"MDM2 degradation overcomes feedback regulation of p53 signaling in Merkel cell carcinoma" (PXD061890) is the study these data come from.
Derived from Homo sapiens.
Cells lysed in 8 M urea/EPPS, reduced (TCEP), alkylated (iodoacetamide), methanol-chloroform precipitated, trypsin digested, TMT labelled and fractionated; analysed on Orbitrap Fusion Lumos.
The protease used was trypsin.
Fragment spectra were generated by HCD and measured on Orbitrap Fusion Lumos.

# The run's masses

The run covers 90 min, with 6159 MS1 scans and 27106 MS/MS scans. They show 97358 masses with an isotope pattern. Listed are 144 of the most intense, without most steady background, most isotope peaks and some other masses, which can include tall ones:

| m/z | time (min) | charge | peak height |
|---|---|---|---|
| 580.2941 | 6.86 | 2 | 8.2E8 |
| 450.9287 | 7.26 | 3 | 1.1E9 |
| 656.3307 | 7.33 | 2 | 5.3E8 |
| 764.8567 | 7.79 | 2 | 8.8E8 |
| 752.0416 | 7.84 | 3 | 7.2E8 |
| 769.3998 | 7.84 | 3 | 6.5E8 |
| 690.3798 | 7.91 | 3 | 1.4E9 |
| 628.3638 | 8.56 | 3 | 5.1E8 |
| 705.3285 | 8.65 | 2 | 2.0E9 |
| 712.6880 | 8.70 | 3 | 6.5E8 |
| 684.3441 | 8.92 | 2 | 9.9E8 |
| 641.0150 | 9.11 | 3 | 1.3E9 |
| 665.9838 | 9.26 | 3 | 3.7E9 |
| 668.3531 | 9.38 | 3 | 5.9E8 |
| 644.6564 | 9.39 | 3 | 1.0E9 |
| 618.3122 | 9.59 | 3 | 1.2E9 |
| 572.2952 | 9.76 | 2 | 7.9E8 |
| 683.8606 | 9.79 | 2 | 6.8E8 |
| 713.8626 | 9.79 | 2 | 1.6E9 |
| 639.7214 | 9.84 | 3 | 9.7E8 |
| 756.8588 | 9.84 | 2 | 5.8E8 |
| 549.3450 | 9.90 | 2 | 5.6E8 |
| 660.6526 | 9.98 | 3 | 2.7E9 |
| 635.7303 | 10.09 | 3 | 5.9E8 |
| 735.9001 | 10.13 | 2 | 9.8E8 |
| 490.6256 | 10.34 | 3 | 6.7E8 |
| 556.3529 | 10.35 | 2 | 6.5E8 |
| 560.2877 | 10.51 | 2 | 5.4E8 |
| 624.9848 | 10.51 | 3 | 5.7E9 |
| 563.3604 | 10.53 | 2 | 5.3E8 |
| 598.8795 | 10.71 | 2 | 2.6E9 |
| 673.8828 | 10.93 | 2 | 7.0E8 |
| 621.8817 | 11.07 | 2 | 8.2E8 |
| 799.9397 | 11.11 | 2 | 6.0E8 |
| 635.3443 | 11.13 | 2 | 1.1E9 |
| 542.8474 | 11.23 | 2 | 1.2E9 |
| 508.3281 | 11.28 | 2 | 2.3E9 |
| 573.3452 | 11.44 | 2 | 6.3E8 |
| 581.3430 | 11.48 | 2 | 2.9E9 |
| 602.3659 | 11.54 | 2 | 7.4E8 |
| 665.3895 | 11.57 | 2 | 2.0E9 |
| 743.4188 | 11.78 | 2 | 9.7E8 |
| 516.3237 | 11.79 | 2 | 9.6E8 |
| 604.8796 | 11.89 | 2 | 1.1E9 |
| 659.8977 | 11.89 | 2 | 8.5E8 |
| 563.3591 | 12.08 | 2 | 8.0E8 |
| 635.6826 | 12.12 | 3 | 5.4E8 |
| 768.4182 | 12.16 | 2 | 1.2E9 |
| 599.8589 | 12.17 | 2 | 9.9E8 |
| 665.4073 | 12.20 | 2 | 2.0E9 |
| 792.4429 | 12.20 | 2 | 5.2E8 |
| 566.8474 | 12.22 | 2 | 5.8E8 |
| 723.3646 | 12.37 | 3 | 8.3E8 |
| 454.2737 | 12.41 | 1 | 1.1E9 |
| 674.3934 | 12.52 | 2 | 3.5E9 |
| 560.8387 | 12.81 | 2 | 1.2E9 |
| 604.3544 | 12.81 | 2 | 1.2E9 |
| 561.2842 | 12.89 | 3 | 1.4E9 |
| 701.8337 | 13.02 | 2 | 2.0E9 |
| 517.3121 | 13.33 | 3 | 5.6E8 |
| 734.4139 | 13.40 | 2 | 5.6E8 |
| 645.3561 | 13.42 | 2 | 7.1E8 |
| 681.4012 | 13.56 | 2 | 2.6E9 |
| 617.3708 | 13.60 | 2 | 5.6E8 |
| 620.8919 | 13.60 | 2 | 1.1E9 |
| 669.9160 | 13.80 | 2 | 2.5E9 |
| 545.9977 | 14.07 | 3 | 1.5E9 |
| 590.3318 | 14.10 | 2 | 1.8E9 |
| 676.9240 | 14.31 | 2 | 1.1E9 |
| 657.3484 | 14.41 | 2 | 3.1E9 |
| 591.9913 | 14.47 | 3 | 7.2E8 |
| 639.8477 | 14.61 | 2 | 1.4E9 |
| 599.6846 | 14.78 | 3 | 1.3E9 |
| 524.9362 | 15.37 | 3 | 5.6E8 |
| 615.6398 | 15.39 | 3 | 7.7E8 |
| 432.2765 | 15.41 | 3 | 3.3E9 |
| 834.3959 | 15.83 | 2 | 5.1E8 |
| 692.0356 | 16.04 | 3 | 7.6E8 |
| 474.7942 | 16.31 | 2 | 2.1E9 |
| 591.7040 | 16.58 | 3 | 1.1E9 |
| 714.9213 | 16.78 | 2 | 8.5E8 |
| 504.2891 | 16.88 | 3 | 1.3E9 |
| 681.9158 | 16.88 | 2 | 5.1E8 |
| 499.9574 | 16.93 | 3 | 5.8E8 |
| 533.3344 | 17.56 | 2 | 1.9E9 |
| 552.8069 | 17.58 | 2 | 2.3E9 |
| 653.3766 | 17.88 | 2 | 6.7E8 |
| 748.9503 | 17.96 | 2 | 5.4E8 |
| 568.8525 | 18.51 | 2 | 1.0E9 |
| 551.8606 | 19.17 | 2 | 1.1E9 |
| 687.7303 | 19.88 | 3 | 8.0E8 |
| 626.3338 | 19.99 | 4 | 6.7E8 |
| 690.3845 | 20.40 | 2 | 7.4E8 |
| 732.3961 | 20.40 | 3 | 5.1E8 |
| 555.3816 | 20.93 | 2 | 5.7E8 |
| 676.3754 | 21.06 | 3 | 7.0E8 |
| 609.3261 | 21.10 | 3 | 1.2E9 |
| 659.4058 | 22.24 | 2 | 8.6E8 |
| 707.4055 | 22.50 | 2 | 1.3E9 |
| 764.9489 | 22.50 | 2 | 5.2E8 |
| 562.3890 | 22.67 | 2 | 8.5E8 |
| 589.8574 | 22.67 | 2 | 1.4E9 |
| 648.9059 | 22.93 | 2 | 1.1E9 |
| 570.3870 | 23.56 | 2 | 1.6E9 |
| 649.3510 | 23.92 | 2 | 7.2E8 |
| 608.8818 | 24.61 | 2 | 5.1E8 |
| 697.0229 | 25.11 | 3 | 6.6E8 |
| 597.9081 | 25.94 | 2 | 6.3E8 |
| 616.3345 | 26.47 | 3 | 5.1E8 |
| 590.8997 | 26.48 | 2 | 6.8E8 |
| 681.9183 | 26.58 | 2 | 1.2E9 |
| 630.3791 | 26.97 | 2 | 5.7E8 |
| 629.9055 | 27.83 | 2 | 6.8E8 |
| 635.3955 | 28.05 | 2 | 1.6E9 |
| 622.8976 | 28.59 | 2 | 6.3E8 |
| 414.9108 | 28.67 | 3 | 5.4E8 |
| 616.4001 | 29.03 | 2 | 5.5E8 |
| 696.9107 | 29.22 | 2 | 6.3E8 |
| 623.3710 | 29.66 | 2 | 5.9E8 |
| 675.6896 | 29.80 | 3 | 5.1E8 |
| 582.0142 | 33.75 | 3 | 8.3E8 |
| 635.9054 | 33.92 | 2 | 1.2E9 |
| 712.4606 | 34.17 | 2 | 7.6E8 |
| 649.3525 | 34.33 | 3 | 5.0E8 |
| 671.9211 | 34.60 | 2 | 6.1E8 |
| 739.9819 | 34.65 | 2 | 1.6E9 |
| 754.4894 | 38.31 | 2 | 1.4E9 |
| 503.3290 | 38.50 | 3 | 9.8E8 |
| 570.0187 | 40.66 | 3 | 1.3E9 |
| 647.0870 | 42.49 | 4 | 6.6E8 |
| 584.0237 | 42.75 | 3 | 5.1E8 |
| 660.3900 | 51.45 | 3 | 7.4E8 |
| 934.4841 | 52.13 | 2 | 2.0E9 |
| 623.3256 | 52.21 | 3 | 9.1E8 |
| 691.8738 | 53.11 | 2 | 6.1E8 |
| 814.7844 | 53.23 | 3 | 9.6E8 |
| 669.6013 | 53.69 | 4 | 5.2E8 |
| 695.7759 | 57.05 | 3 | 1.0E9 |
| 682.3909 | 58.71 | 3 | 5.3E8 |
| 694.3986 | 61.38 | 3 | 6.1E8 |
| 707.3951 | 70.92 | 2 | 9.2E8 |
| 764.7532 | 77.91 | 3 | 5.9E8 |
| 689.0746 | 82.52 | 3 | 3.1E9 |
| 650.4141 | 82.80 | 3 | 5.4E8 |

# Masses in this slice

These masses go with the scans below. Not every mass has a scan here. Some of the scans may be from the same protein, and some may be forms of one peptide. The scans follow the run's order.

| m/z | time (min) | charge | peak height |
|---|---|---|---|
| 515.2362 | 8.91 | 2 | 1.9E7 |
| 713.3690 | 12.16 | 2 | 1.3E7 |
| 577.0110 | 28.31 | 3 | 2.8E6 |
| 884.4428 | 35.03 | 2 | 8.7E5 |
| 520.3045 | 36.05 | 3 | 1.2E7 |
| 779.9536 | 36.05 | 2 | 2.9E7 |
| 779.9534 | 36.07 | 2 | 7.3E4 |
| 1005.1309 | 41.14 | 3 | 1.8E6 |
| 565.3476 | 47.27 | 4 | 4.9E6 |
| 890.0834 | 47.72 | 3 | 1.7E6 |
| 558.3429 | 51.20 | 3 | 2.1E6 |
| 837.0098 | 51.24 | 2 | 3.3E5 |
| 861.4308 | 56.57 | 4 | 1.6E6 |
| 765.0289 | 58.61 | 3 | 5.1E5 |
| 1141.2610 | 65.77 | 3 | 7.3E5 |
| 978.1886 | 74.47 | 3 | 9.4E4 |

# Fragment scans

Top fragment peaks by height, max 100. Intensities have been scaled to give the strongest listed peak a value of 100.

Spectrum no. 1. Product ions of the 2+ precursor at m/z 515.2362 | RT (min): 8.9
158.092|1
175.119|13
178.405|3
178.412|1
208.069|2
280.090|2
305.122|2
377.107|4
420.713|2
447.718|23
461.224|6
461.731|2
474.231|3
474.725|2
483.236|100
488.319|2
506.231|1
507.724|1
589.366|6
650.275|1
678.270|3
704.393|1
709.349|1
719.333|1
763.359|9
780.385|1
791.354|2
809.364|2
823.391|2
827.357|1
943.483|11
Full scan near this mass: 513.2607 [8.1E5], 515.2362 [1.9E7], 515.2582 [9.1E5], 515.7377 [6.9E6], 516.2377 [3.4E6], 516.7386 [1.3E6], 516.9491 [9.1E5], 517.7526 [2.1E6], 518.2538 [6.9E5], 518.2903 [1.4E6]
Fragment assignments: -
Potential peptides: no confident match

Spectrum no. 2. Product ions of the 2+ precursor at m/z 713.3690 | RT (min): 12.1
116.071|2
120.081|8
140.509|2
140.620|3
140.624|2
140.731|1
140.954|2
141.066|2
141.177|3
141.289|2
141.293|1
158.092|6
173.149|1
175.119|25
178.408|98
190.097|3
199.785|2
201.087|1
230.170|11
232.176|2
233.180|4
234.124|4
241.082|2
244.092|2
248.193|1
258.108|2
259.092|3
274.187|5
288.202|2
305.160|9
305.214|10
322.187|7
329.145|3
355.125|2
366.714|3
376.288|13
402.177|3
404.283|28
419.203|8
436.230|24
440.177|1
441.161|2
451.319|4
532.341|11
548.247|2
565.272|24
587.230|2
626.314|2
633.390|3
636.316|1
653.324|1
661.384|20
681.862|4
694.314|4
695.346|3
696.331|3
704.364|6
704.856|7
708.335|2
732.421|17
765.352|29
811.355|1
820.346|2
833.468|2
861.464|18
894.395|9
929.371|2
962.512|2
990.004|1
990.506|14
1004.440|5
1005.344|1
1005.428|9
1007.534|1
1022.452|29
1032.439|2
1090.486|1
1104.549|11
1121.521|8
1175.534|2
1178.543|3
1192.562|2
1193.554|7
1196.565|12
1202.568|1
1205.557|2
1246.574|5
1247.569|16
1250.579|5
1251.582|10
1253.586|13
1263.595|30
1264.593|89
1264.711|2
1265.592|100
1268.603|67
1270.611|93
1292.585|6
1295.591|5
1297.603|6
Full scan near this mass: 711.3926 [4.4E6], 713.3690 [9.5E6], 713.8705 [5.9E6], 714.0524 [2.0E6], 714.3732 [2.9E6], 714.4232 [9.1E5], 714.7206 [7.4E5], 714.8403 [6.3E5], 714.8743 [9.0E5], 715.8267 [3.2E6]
Fragment assignments: {"175.119": "y1", "322.187": "y2", "436.230": "y3", "565.272": "y4", "694.314": "y5", "765.352": "y6", "894.395": "y7", "1022.452": "y8", "404.283": "b1", "532.341": "b2", "661.384": "b3", "732.421": "b4", "861.464": "b5", "990.506": "b6", "1104.549": "b7", "158.092": "y1-NH3", "305.160": "y2-NH3", "419.203": "y3-NH3", "548.247": "y4-NH3", "1004.440": "y8-H2O", "1005.428": "y8-NH3", "376.288": "a1", "633.390": "a3", "833.468": "a5", "962.512": "a6", "704.364": "prec-H2O^2", "704.856": "prec-NH3^2", "329.145": "QEA internal", "120.081": "Imm-F", "305.214": "cleaved tag"}
Potential peptides:
1. [TMTpro]-VQEAEENFR - 0.99
From: Tetratricopeptide repeat protein 39A (TTC39A, Q5SRH9)

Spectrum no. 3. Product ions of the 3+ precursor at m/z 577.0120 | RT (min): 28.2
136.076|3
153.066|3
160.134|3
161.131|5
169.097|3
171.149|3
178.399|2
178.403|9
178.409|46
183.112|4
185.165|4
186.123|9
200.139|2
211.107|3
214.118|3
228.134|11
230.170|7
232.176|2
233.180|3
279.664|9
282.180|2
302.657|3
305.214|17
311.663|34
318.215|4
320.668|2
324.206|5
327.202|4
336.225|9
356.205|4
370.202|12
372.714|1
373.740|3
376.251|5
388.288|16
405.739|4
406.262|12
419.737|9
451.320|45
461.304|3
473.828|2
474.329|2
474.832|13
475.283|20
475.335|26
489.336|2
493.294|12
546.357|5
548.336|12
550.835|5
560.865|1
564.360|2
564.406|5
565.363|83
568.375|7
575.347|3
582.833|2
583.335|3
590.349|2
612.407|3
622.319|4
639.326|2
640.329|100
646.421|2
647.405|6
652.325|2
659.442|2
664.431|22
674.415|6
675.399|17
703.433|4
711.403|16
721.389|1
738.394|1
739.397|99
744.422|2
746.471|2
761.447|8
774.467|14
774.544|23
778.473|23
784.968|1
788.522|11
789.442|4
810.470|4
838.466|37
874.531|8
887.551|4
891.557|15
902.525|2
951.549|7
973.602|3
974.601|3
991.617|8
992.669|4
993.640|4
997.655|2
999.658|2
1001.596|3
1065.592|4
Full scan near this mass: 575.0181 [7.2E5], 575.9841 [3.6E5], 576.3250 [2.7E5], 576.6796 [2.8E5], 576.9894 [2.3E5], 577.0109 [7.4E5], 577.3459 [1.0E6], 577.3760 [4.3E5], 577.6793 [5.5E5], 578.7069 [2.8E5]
Fragment assignments: {"451.320": "y1", "565.363": "y2", "664.431": "y3", "778.473": "y4", "891.557": "y5", "406.262": "b1", "493.294": "b2", "640.329": "b3", "739.397": "b4", "838.466": "b5", "951.549": "b6", "1065.592": "b7", "548.336": "y2-NH3", "646.421": "y3-H2O", "647.405": "y3-NH3", "324.206": "y3-NH3^2", "761.447": "y4-NH3", "874.531": "y5-NH3", "973.602": "y6-NH3", "475.283": "b2-H2O", "622.319": "b3-H2O", "675.399": "b4-CH4SO", "721.389": "b4-H2O", "774.467": "b5-CH4SO", "887.551": "b6-CH4SO", "1001.596": "b7-CH4SO", "711.403": "a4", "810.470": "a5", "186.123": "NV-CO internal", "200.139": "LN-CO internal", "214.118": "NV internal", "228.134": "LN internal", "327.202": "VLN internal", "305.214": "cleaved tag", "974.601": "y6-NH3 13C"}
Potential peptides:
1. [TMTpro]-TSM[Oxidation]VVLNVNK[TMTpro] - 0.99
From: Supervillin (SVIL, O95425)

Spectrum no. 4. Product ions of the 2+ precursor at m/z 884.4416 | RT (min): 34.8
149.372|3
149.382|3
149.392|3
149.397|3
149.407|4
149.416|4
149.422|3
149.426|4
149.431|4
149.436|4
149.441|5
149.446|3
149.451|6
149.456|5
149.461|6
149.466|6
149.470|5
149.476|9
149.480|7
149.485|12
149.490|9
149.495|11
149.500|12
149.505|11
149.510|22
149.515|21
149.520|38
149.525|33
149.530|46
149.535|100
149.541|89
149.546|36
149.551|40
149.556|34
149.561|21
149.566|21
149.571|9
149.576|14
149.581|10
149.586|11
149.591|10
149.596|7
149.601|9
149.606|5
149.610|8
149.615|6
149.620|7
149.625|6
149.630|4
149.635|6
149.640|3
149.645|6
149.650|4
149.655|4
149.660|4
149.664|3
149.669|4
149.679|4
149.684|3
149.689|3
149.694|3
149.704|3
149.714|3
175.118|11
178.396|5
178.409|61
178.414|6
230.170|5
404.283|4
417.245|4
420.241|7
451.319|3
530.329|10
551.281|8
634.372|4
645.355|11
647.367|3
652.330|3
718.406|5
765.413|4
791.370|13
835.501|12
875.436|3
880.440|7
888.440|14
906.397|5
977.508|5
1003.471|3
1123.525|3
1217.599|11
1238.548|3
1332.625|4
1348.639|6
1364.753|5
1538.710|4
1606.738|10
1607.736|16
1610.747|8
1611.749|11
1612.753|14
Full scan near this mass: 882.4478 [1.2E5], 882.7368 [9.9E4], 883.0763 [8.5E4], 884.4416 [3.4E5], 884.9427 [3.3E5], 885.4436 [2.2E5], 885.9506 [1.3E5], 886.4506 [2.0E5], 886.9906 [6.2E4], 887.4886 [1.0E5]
Fragment assignments: {"175.118": "y1", "530.329": "y4", "645.355": "y5", "888.440": "y7", "1003.471": "y8", "1217.599": "y10", "1332.625": "y11", "551.281": "b2", "652.330": "b3", "765.413": "b4", "880.440": "b5", "1123.525": "b7", "1238.548": "b8", "875.436": "prec-H2O^2"}
Potential peptides:
1. [TMTpro]-MDTIDQDDELIR - 0.90
From: Ubiquitin carboxyl-terminal hydrolase 9X (USP9X, Q93008)

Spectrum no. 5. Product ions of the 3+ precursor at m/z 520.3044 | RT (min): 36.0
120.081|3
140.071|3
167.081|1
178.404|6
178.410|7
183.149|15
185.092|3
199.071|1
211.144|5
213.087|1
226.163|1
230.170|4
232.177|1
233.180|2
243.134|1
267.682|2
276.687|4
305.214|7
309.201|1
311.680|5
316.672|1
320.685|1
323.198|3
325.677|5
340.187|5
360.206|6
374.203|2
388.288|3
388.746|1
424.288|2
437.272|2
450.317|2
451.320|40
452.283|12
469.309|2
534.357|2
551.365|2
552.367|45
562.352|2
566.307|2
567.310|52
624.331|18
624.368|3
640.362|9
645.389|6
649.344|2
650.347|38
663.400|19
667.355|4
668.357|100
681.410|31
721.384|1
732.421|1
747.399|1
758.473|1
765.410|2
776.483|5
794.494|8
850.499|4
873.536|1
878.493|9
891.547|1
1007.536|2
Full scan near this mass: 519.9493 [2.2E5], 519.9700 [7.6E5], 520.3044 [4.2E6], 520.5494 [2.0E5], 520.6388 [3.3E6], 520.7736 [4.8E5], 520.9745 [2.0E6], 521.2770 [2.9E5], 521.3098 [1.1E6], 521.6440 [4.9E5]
Fragment assignments: {"451.320": "y1", "226.163": "y1^2", "552.367": "y2", "276.687": "y2^2", "681.410": "y3", "794.494": "y4", "891.547": "y5", "452.283": "b1", "567.310": "b2", "668.357": "b3", "765.410": "b4", "878.493": "b5", "1007.536": "b6", "534.357": "y2-H2O", "267.682": "y2-H2O^2", "663.400": "y3-H2O", "776.483": "y4-H2O", "388.746": "y4-H2O^2", "873.536": "y5-H2O", "437.272": "y5-H2O^2", "650.347": "b3-H2O", "747.399": "b4-H2O", "424.288": "a1", "640.362": "a3", "850.499": "a5", "183.149": "PL-CO internal", "211.144": "PL internal", "243.134": "LE internal", "340.187": "PLE internal", "120.081": "Imm-F", "305.214": "cleaved tag"}
Potential peptides:
1. [TMTpro]-FDTPLETK[TMTpro] - 0.99
From: Lysosomal alpha-mannosidase (MAN2B1, O00754)

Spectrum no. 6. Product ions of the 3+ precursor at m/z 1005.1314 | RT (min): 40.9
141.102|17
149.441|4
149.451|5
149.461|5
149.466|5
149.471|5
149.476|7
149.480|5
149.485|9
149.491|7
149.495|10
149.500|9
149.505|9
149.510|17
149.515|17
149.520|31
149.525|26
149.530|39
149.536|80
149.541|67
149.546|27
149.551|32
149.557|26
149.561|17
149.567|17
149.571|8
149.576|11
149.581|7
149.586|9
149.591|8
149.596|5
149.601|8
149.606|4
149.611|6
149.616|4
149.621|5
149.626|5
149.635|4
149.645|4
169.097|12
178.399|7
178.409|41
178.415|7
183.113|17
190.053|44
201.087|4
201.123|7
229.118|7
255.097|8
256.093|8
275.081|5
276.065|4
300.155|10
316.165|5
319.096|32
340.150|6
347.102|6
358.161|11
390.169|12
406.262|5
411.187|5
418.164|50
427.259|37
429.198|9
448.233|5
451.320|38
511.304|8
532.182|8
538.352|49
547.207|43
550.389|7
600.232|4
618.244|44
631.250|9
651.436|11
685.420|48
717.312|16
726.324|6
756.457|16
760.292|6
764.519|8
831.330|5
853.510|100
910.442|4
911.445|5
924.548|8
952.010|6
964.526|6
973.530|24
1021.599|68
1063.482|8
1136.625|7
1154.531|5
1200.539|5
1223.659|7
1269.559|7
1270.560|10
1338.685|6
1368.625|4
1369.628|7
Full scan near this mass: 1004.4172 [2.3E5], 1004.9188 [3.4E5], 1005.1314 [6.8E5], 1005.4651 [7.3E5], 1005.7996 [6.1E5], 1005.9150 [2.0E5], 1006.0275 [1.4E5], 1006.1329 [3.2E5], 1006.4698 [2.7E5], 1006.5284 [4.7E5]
Fragment assignments: {"451.320": "y1", "538.352": "y2", "685.420": "y3", "756.457": "y4", "853.510": "y5", "427.259": "y5^2", "924.548": "y6", "1021.599": "y7", "511.304": "y7^2", "1136.625": "y8", "1223.659": "y9", "1338.685": "y10", "190.053": "b1", "319.096": "b2", "418.164": "b3", "547.207": "b4", "618.244": "b5", "717.312": "b6", "255.097": "b2-CH4SO", "600.232": "b5-H2O", "390.169": "a3", "141.102": "PA-CO internal", "169.097": "PA internal", "201.087": "EA internal", "201.123": "EV-CO internal", "229.118": "EV internal", "275.081": "C[Carbamidomethyl]GG internal", "300.155": "VEA internal", "316.165": "PAF internal", "340.150": "EVE-H2O internal", "358.161": "EVE internal", "429.198": "EVEA internal"}
Potential peptides:
1. [Acetyl]-M[Oxidation]EVEAVC[Carbamidomethyl]GGAGEVEAQDSDPAPAFSK[TMTpro] - 0.99
From: Replication factor C subunit 2 (RFC2, P35250)

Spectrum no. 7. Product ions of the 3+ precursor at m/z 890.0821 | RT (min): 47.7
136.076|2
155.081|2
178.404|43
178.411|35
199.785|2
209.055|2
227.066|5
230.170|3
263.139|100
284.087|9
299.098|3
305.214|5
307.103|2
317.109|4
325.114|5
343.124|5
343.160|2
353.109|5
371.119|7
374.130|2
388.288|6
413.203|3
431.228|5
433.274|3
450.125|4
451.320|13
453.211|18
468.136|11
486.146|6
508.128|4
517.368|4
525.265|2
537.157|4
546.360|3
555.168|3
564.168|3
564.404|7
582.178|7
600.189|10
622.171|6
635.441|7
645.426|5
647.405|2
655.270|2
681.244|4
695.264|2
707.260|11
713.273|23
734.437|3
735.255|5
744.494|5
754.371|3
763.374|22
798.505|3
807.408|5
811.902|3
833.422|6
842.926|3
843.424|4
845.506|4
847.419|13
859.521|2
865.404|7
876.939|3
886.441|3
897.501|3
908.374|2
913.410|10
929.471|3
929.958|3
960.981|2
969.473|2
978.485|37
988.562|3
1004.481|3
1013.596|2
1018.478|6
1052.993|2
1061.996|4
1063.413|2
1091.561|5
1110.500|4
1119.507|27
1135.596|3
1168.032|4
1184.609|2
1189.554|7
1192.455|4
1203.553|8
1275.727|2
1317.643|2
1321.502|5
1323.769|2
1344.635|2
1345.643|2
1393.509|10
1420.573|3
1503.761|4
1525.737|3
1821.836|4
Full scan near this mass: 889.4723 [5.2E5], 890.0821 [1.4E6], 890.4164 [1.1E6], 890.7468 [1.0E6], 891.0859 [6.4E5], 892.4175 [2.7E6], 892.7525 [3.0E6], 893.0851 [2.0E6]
Fragment assignments: {"1063.413": "y8", "1192.455": "y9", "1321.502": "y10", "1420.573": "y11", "517.368": "b2", "645.426": "b3", "744.494": "b4", "859.521": "b5", "988.562": "b6", "1135.596": "b7", "305.214": "cleaved tag"}
Potential peptides:
1. [TMTpro]-VIQVDEM[Oxidation]IVEEEEEEENER - 0.90
From: Borealin (CDCA8, Q53HL2)

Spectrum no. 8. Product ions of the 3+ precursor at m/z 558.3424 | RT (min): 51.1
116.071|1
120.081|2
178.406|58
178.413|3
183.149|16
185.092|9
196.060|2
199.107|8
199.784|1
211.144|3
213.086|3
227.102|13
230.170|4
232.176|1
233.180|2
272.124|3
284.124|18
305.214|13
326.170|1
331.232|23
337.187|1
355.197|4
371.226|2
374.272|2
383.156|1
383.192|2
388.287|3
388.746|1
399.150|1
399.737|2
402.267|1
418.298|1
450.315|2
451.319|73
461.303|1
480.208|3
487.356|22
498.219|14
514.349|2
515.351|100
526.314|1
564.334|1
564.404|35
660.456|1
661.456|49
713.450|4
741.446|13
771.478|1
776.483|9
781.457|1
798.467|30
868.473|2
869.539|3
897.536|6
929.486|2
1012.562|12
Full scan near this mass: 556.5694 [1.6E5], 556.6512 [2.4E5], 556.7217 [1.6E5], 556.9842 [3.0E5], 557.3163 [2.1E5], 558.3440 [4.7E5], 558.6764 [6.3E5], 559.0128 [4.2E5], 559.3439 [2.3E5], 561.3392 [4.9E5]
Fragment assignments: {"451.319": "y1", "564.404": "y2", "661.456": "y3", "331.232": "y3^2", "776.483": "y4", "388.746": "y4^2", "402.267": "b1", "515.351": "b2", "741.446": "b4", "798.467": "b5", "897.536": "b6", "1012.562": "b7", "374.272": "a1", "487.356": "a2", "713.450": "a4", "869.539": "a6", "183.149": "LP-CO internal", "185.092": "DP-CO internal", "199.107": "PE-CO internal", "211.144": "LP internal", "213.086": "DP internal", "227.102": "PE internal", "272.124": "GVD internal", "284.124": "PEG internal", "326.170": "DPL internal", "383.192": "PEGV internal", "498.219": "PEGVD internal", "305.214": "cleaved tag"}
Potential peptides:
1. [TMTpro]-PLPEGVDPLK[TMTpro] - 0.99
From: Supervillin (SVIL, O95425)

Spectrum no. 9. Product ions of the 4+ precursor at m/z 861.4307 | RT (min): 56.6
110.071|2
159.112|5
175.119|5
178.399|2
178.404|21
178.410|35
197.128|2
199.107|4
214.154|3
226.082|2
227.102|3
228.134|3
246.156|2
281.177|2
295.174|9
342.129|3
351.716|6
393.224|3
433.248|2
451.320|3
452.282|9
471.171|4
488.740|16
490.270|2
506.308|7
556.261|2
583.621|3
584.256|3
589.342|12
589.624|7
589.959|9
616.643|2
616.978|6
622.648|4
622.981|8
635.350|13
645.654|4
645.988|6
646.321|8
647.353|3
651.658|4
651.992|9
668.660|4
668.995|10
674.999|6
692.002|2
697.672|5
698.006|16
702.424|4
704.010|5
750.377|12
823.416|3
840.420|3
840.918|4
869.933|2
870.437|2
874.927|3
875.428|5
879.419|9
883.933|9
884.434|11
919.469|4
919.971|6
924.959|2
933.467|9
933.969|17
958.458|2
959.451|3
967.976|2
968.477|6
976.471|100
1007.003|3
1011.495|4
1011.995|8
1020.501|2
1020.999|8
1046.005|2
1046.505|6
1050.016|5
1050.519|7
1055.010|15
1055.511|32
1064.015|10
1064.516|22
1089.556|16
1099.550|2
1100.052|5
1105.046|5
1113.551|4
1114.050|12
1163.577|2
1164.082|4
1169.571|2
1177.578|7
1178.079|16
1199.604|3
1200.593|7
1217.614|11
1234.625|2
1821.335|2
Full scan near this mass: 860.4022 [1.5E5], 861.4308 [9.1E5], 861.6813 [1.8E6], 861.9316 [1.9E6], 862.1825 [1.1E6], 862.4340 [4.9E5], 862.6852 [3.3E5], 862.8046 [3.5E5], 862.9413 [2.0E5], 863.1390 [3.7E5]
Fragment assignments: {"175.119": "y1", "246.156": "y2", "393.224": "y3", "506.308": "y4", "635.350": "y5", "750.377": "y6", "879.419": "y7", "976.471": "y8", "488.740": "y8^2", "1089.556": "y9", "1217.614": "y10", "452.282": "b1", "589.342": "b2", "295.174": "b2^2", "702.424": "b3", "351.716": "b3^2", "433.248": "b4^2", "490.270": "b5^2", "647.353": "b8^2", "840.420": "b11^2", "883.933": "b12^2", "589.624": "b12^3", "933.467": "b13^2", "622.648": "b13^3", "651.658": "b14^3", "1020.501": "b15^2", "1064.015": "b16^2", "1113.551": "b17^2", "1177.578": "b18^2", "958.458": "y8-H2O", "959.451": "y8-NH3", "1199.604": "y10-H2O", "1200.593": "y10-NH3", "874.927": "b12-H2O^2", "924.959": "b13-NH3^2", "967.976": "b14-H2O^2", "968.477": "b14-NH3^2", "1011.495": "b15-H2O^2", "1055.010": "b16-H2O^2", "1055.511": "b16-NH3^2", "1105.046": "b17-NH3^2", "199.107": "PE-CO internal", "227.102": "PE internal", "228.134": "VQ internal", "342.129": "PED internal", "471.171": "PEDE internal", "584.256": "PEDEL internal", "110.071": "Imm-H", "589.959": "b12^3 13C", "622.981": "b13^3 13C", "651.992": "b14^3 13C", "840.918": "b11^2 13C", "875.428": "b12-H2O^2 13C", "884.434": "b12^2 13C", "933.969": "b13^2 13C", "1011.995": "b15-H2O^2 13C", "1064.516": "b16^2 13C", "1178.079": "b18^2 13C"}
Potential peptides:
1. [TMTpro]-FHIYNGTRPC[Carbamidomethyl]ESVSSSVQLPEDELFAR - 0.99
From: Ubiquitin carboxyl-terminal hydrolase 9X (USP9X, Q93008)

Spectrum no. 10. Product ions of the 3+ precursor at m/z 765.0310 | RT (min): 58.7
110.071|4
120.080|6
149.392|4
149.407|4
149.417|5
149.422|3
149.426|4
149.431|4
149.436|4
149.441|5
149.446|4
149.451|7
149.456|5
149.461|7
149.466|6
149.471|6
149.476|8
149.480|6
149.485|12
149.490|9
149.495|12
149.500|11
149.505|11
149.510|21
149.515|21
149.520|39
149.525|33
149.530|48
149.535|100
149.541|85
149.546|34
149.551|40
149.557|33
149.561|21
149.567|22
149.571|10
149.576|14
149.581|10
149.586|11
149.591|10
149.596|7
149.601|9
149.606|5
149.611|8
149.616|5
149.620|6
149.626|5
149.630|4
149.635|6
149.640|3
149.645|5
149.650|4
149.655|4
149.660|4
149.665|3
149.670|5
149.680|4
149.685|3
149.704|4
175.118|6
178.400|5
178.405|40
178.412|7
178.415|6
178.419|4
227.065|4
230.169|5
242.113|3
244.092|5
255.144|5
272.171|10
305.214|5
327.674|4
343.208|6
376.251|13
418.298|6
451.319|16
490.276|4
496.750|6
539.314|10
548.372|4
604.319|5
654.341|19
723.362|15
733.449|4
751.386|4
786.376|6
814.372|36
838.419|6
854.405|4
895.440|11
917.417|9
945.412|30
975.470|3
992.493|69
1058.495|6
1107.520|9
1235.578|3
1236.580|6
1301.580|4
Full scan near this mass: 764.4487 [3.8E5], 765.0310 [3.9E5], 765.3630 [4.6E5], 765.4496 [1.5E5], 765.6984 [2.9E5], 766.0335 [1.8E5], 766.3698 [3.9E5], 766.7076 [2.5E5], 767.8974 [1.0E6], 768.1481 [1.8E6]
Fragment assignments: {"175.118": "y1", "272.171": "y2", "343.208": "y3", "490.276": "y4", "604.319": "y5", "751.386": "y6", "838.419": "y7", "895.440": "y8", "992.493": "y9", "496.750": "y9^2", "1107.520": "y10", "1235.578": "y11", "376.251": "b1", "539.314": "b2", "654.341": "b3", "814.372": "b4", "945.412": "b5", "1058.495": "b6", "1301.580": "b8", "255.144": "y2-NH3", "975.470": "y9-NH3", "786.376": "a4", "917.417": "a5", "242.113": "PGS internal", "120.080": "Imm-F", "305.214": "cleaved tag"}
Potential peptides:
1. [TMTpro]-AYDC[Carbamidomethyl]MLQDPGSFNFAPR - 0.99
From: Supervillin (SVIL, O95425)

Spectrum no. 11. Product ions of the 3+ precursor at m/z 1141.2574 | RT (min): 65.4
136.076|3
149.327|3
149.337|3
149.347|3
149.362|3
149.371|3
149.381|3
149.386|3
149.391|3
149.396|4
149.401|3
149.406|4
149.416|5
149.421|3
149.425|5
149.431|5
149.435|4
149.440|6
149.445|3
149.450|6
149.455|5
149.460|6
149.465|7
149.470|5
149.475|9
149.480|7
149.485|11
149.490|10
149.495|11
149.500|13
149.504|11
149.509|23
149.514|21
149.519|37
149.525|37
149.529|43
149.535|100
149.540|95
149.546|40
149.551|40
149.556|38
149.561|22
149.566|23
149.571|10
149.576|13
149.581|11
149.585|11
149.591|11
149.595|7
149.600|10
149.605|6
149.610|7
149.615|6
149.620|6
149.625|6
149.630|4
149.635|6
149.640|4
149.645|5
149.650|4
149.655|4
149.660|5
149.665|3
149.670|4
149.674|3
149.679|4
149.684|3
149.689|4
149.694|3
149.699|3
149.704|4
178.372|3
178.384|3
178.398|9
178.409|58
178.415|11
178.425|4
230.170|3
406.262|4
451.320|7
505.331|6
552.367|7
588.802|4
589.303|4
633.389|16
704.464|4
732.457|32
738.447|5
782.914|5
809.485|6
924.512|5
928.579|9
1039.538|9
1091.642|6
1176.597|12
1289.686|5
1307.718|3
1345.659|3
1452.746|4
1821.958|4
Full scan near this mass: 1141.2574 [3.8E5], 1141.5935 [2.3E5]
Fragment assignments: {"451.320": "y1", "552.367": "y2", "738.447": "y3", "809.485": "y4", "924.512": "y5", "1039.538": "y6", "1176.597": "y7", "588.802": "y7^2", "1289.686": "y8", "1452.746": "y9", "406.262": "b1", "505.331": "b2", "633.389": "b3", "732.457": "b4", "928.579": "b6", "1091.642": "b7", "1307.718": "b9", "704.464": "a4", "136.076": "Imm-Y", "589.303": "y7^2 13C"}
Potential peptides:
1. [TMTpro]-TVQVPVYSEQEYQLYLHDDAWTK[TMTpro] selected as M+1 - 0.70
2. [TMTpro]-TVQVPVYSEQEYQ[Deamidated]LYLHDDAWTK[TMTpro] - 0.15
Deamidation and a 13C precursor both add about 1 Da.
From: DNA methyltransferase 1-associated protein 1 (DMAP1, Q9NPF5)

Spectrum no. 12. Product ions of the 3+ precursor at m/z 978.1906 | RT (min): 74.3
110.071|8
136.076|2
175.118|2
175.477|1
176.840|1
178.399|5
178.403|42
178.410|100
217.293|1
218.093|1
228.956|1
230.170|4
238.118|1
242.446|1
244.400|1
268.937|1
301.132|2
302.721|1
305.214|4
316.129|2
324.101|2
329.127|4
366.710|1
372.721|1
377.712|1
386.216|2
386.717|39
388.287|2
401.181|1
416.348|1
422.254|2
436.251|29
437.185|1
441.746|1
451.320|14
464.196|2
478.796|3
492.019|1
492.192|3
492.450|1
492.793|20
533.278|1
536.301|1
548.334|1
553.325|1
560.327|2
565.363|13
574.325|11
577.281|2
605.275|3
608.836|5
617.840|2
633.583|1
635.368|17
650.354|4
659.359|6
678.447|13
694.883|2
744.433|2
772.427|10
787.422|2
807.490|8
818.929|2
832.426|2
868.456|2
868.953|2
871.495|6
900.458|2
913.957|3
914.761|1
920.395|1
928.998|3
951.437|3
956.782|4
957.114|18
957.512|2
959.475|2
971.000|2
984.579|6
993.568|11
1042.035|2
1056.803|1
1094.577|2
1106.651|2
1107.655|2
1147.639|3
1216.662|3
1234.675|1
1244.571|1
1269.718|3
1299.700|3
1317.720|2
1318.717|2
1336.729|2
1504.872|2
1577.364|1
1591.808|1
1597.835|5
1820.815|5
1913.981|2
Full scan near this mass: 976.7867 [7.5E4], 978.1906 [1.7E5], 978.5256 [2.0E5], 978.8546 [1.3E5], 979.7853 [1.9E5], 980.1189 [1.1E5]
Fragment assignments: {"451.320": "y1", "565.363": "y2", "678.447": "y3", "807.490": "y4", "993.568": "y5", "1106.651": "y6", "1269.718": "y7", "1597.835": "y10", "536.301": "b3", "635.368": "b4", "772.427": "b5", "386.717": "b5^2", "871.495": "b6", "436.251": "b6^2", "984.579": "b7", "492.793": "b7^2", "1147.639": "b8", "574.325": "b8^2", "1234.675": "b9", "617.840": "b9^2", "832.426": "b13^2", "913.957": "b14^2", "548.334": "y2-NH3", "377.712": "b5-H2O^2", "1216.662": "b9-H2O", "608.836": "b9-H2O^2", "1317.720": "b10-H2O", "659.359": "b10-H2O^2", "744.433": "a5", "316.129": "WE internal", "324.101": "C[Carbamidomethyl]Y internal", "329.127": "PAC[Carbamidomethyl] internal", "437.185": "C[Carbamidomethyl]YL internal", "492.192": "PAC[Carbamidomethyl]Y internal", "605.275": "PAC[Carbamidomethyl]YL internal", "110.071": "Imm-H", "136.076": "Imm-Y", "305.214": "cleaved tag", "1107.655": "y6 13C", "1318.717": "b10-H2O 13C"}
Potential peptides:
1. [TMTpro]-GSSVHVLYSTPAC[Carbamidomethyl]YLWELNK[TMTpro] - 0.99
From: Lysosomal alpha-mannosidase (MAN2B1, O00754)

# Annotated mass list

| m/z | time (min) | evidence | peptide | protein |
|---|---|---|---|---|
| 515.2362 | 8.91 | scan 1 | no label | - |
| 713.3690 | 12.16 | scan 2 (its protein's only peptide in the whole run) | [TMTpro]-VQEAEENFR | TTC39A (rests on one peptide) |
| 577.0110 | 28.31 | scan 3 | [TMTpro]-TSM[Oxidation]VVLNVNK[TMTpro] | SVIL |
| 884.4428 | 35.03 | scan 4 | [TMTpro]-MDTIDQDDELIR | USP9X |
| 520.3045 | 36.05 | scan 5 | [TMTpro]-FDTPLETK[TMTpro] | MAN2B1 |
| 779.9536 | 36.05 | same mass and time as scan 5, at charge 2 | [TMTpro]-FDTPLETK[TMTpro] | MAN2B1 |
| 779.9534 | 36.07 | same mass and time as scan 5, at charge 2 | [TMTpro]-FDTPLETK[TMTpro] | MAN2B1 |
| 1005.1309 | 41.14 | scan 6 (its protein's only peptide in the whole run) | [Acetyl]-M[Oxidation]EVEAVC[Carbamidomethyl]GGAGEVEAQDSDPAPAFSK[TMTpro] | RFC2 (rests on one peptide) |
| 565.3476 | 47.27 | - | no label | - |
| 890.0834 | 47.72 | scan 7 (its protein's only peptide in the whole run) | [TMTpro]-VIQVDEM[Oxidation]IVEEEEEEENER | CDCA8 (rests on one peptide) |
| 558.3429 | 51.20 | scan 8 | [TMTpro]-PLPEGVDPLK[TMTpro] | SVIL |
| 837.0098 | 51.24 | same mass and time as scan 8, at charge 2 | [TMTpro]-PLPEGVDPLK[TMTpro] | SVIL |
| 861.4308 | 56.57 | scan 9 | [TMTpro]-FHIYNGTRPC[Carbamidomethyl]ESVSSSVQLPEDELFAR | USP9X |
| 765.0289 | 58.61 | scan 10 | [TMTpro]-AYDC[Carbamidomethyl]MLQDPGSFNFAPR | SVIL |
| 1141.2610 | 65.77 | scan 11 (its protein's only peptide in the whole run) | [TMTpro]-TVQVPVYSEQEYQLYLHDDAWTK[TMTpro] selected as M+1 (uncertain) | DMAP1 (rests on one peptide) |
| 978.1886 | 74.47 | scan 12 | [TMTpro]-GSSVHVLYSTPAC[Carbamidomethyl]YLWELNK[TMTpro] | MAN2B1 |

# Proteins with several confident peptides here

- Scans 3, 8 and 10: 3 peptides of Supervillin (SVIL, O95425). These scans cover residues 1910-1919, 1986-2002 and 2166-2175 of its 2214 residues.
- Scans 4 and 9: 2 peptides of Ubiquitin carboxyl-terminal hydrolase 9X (USP9X, Q93008). These scans cover residues 184-210 and 1956-1967 of its 2554 residues.
- Scans 5 and 12: 2 peptides of Lysosomal alpha-mannosidase (MAN2B1, O00754). These scans cover residues 346-365 and 733-740 of its 1011 residues.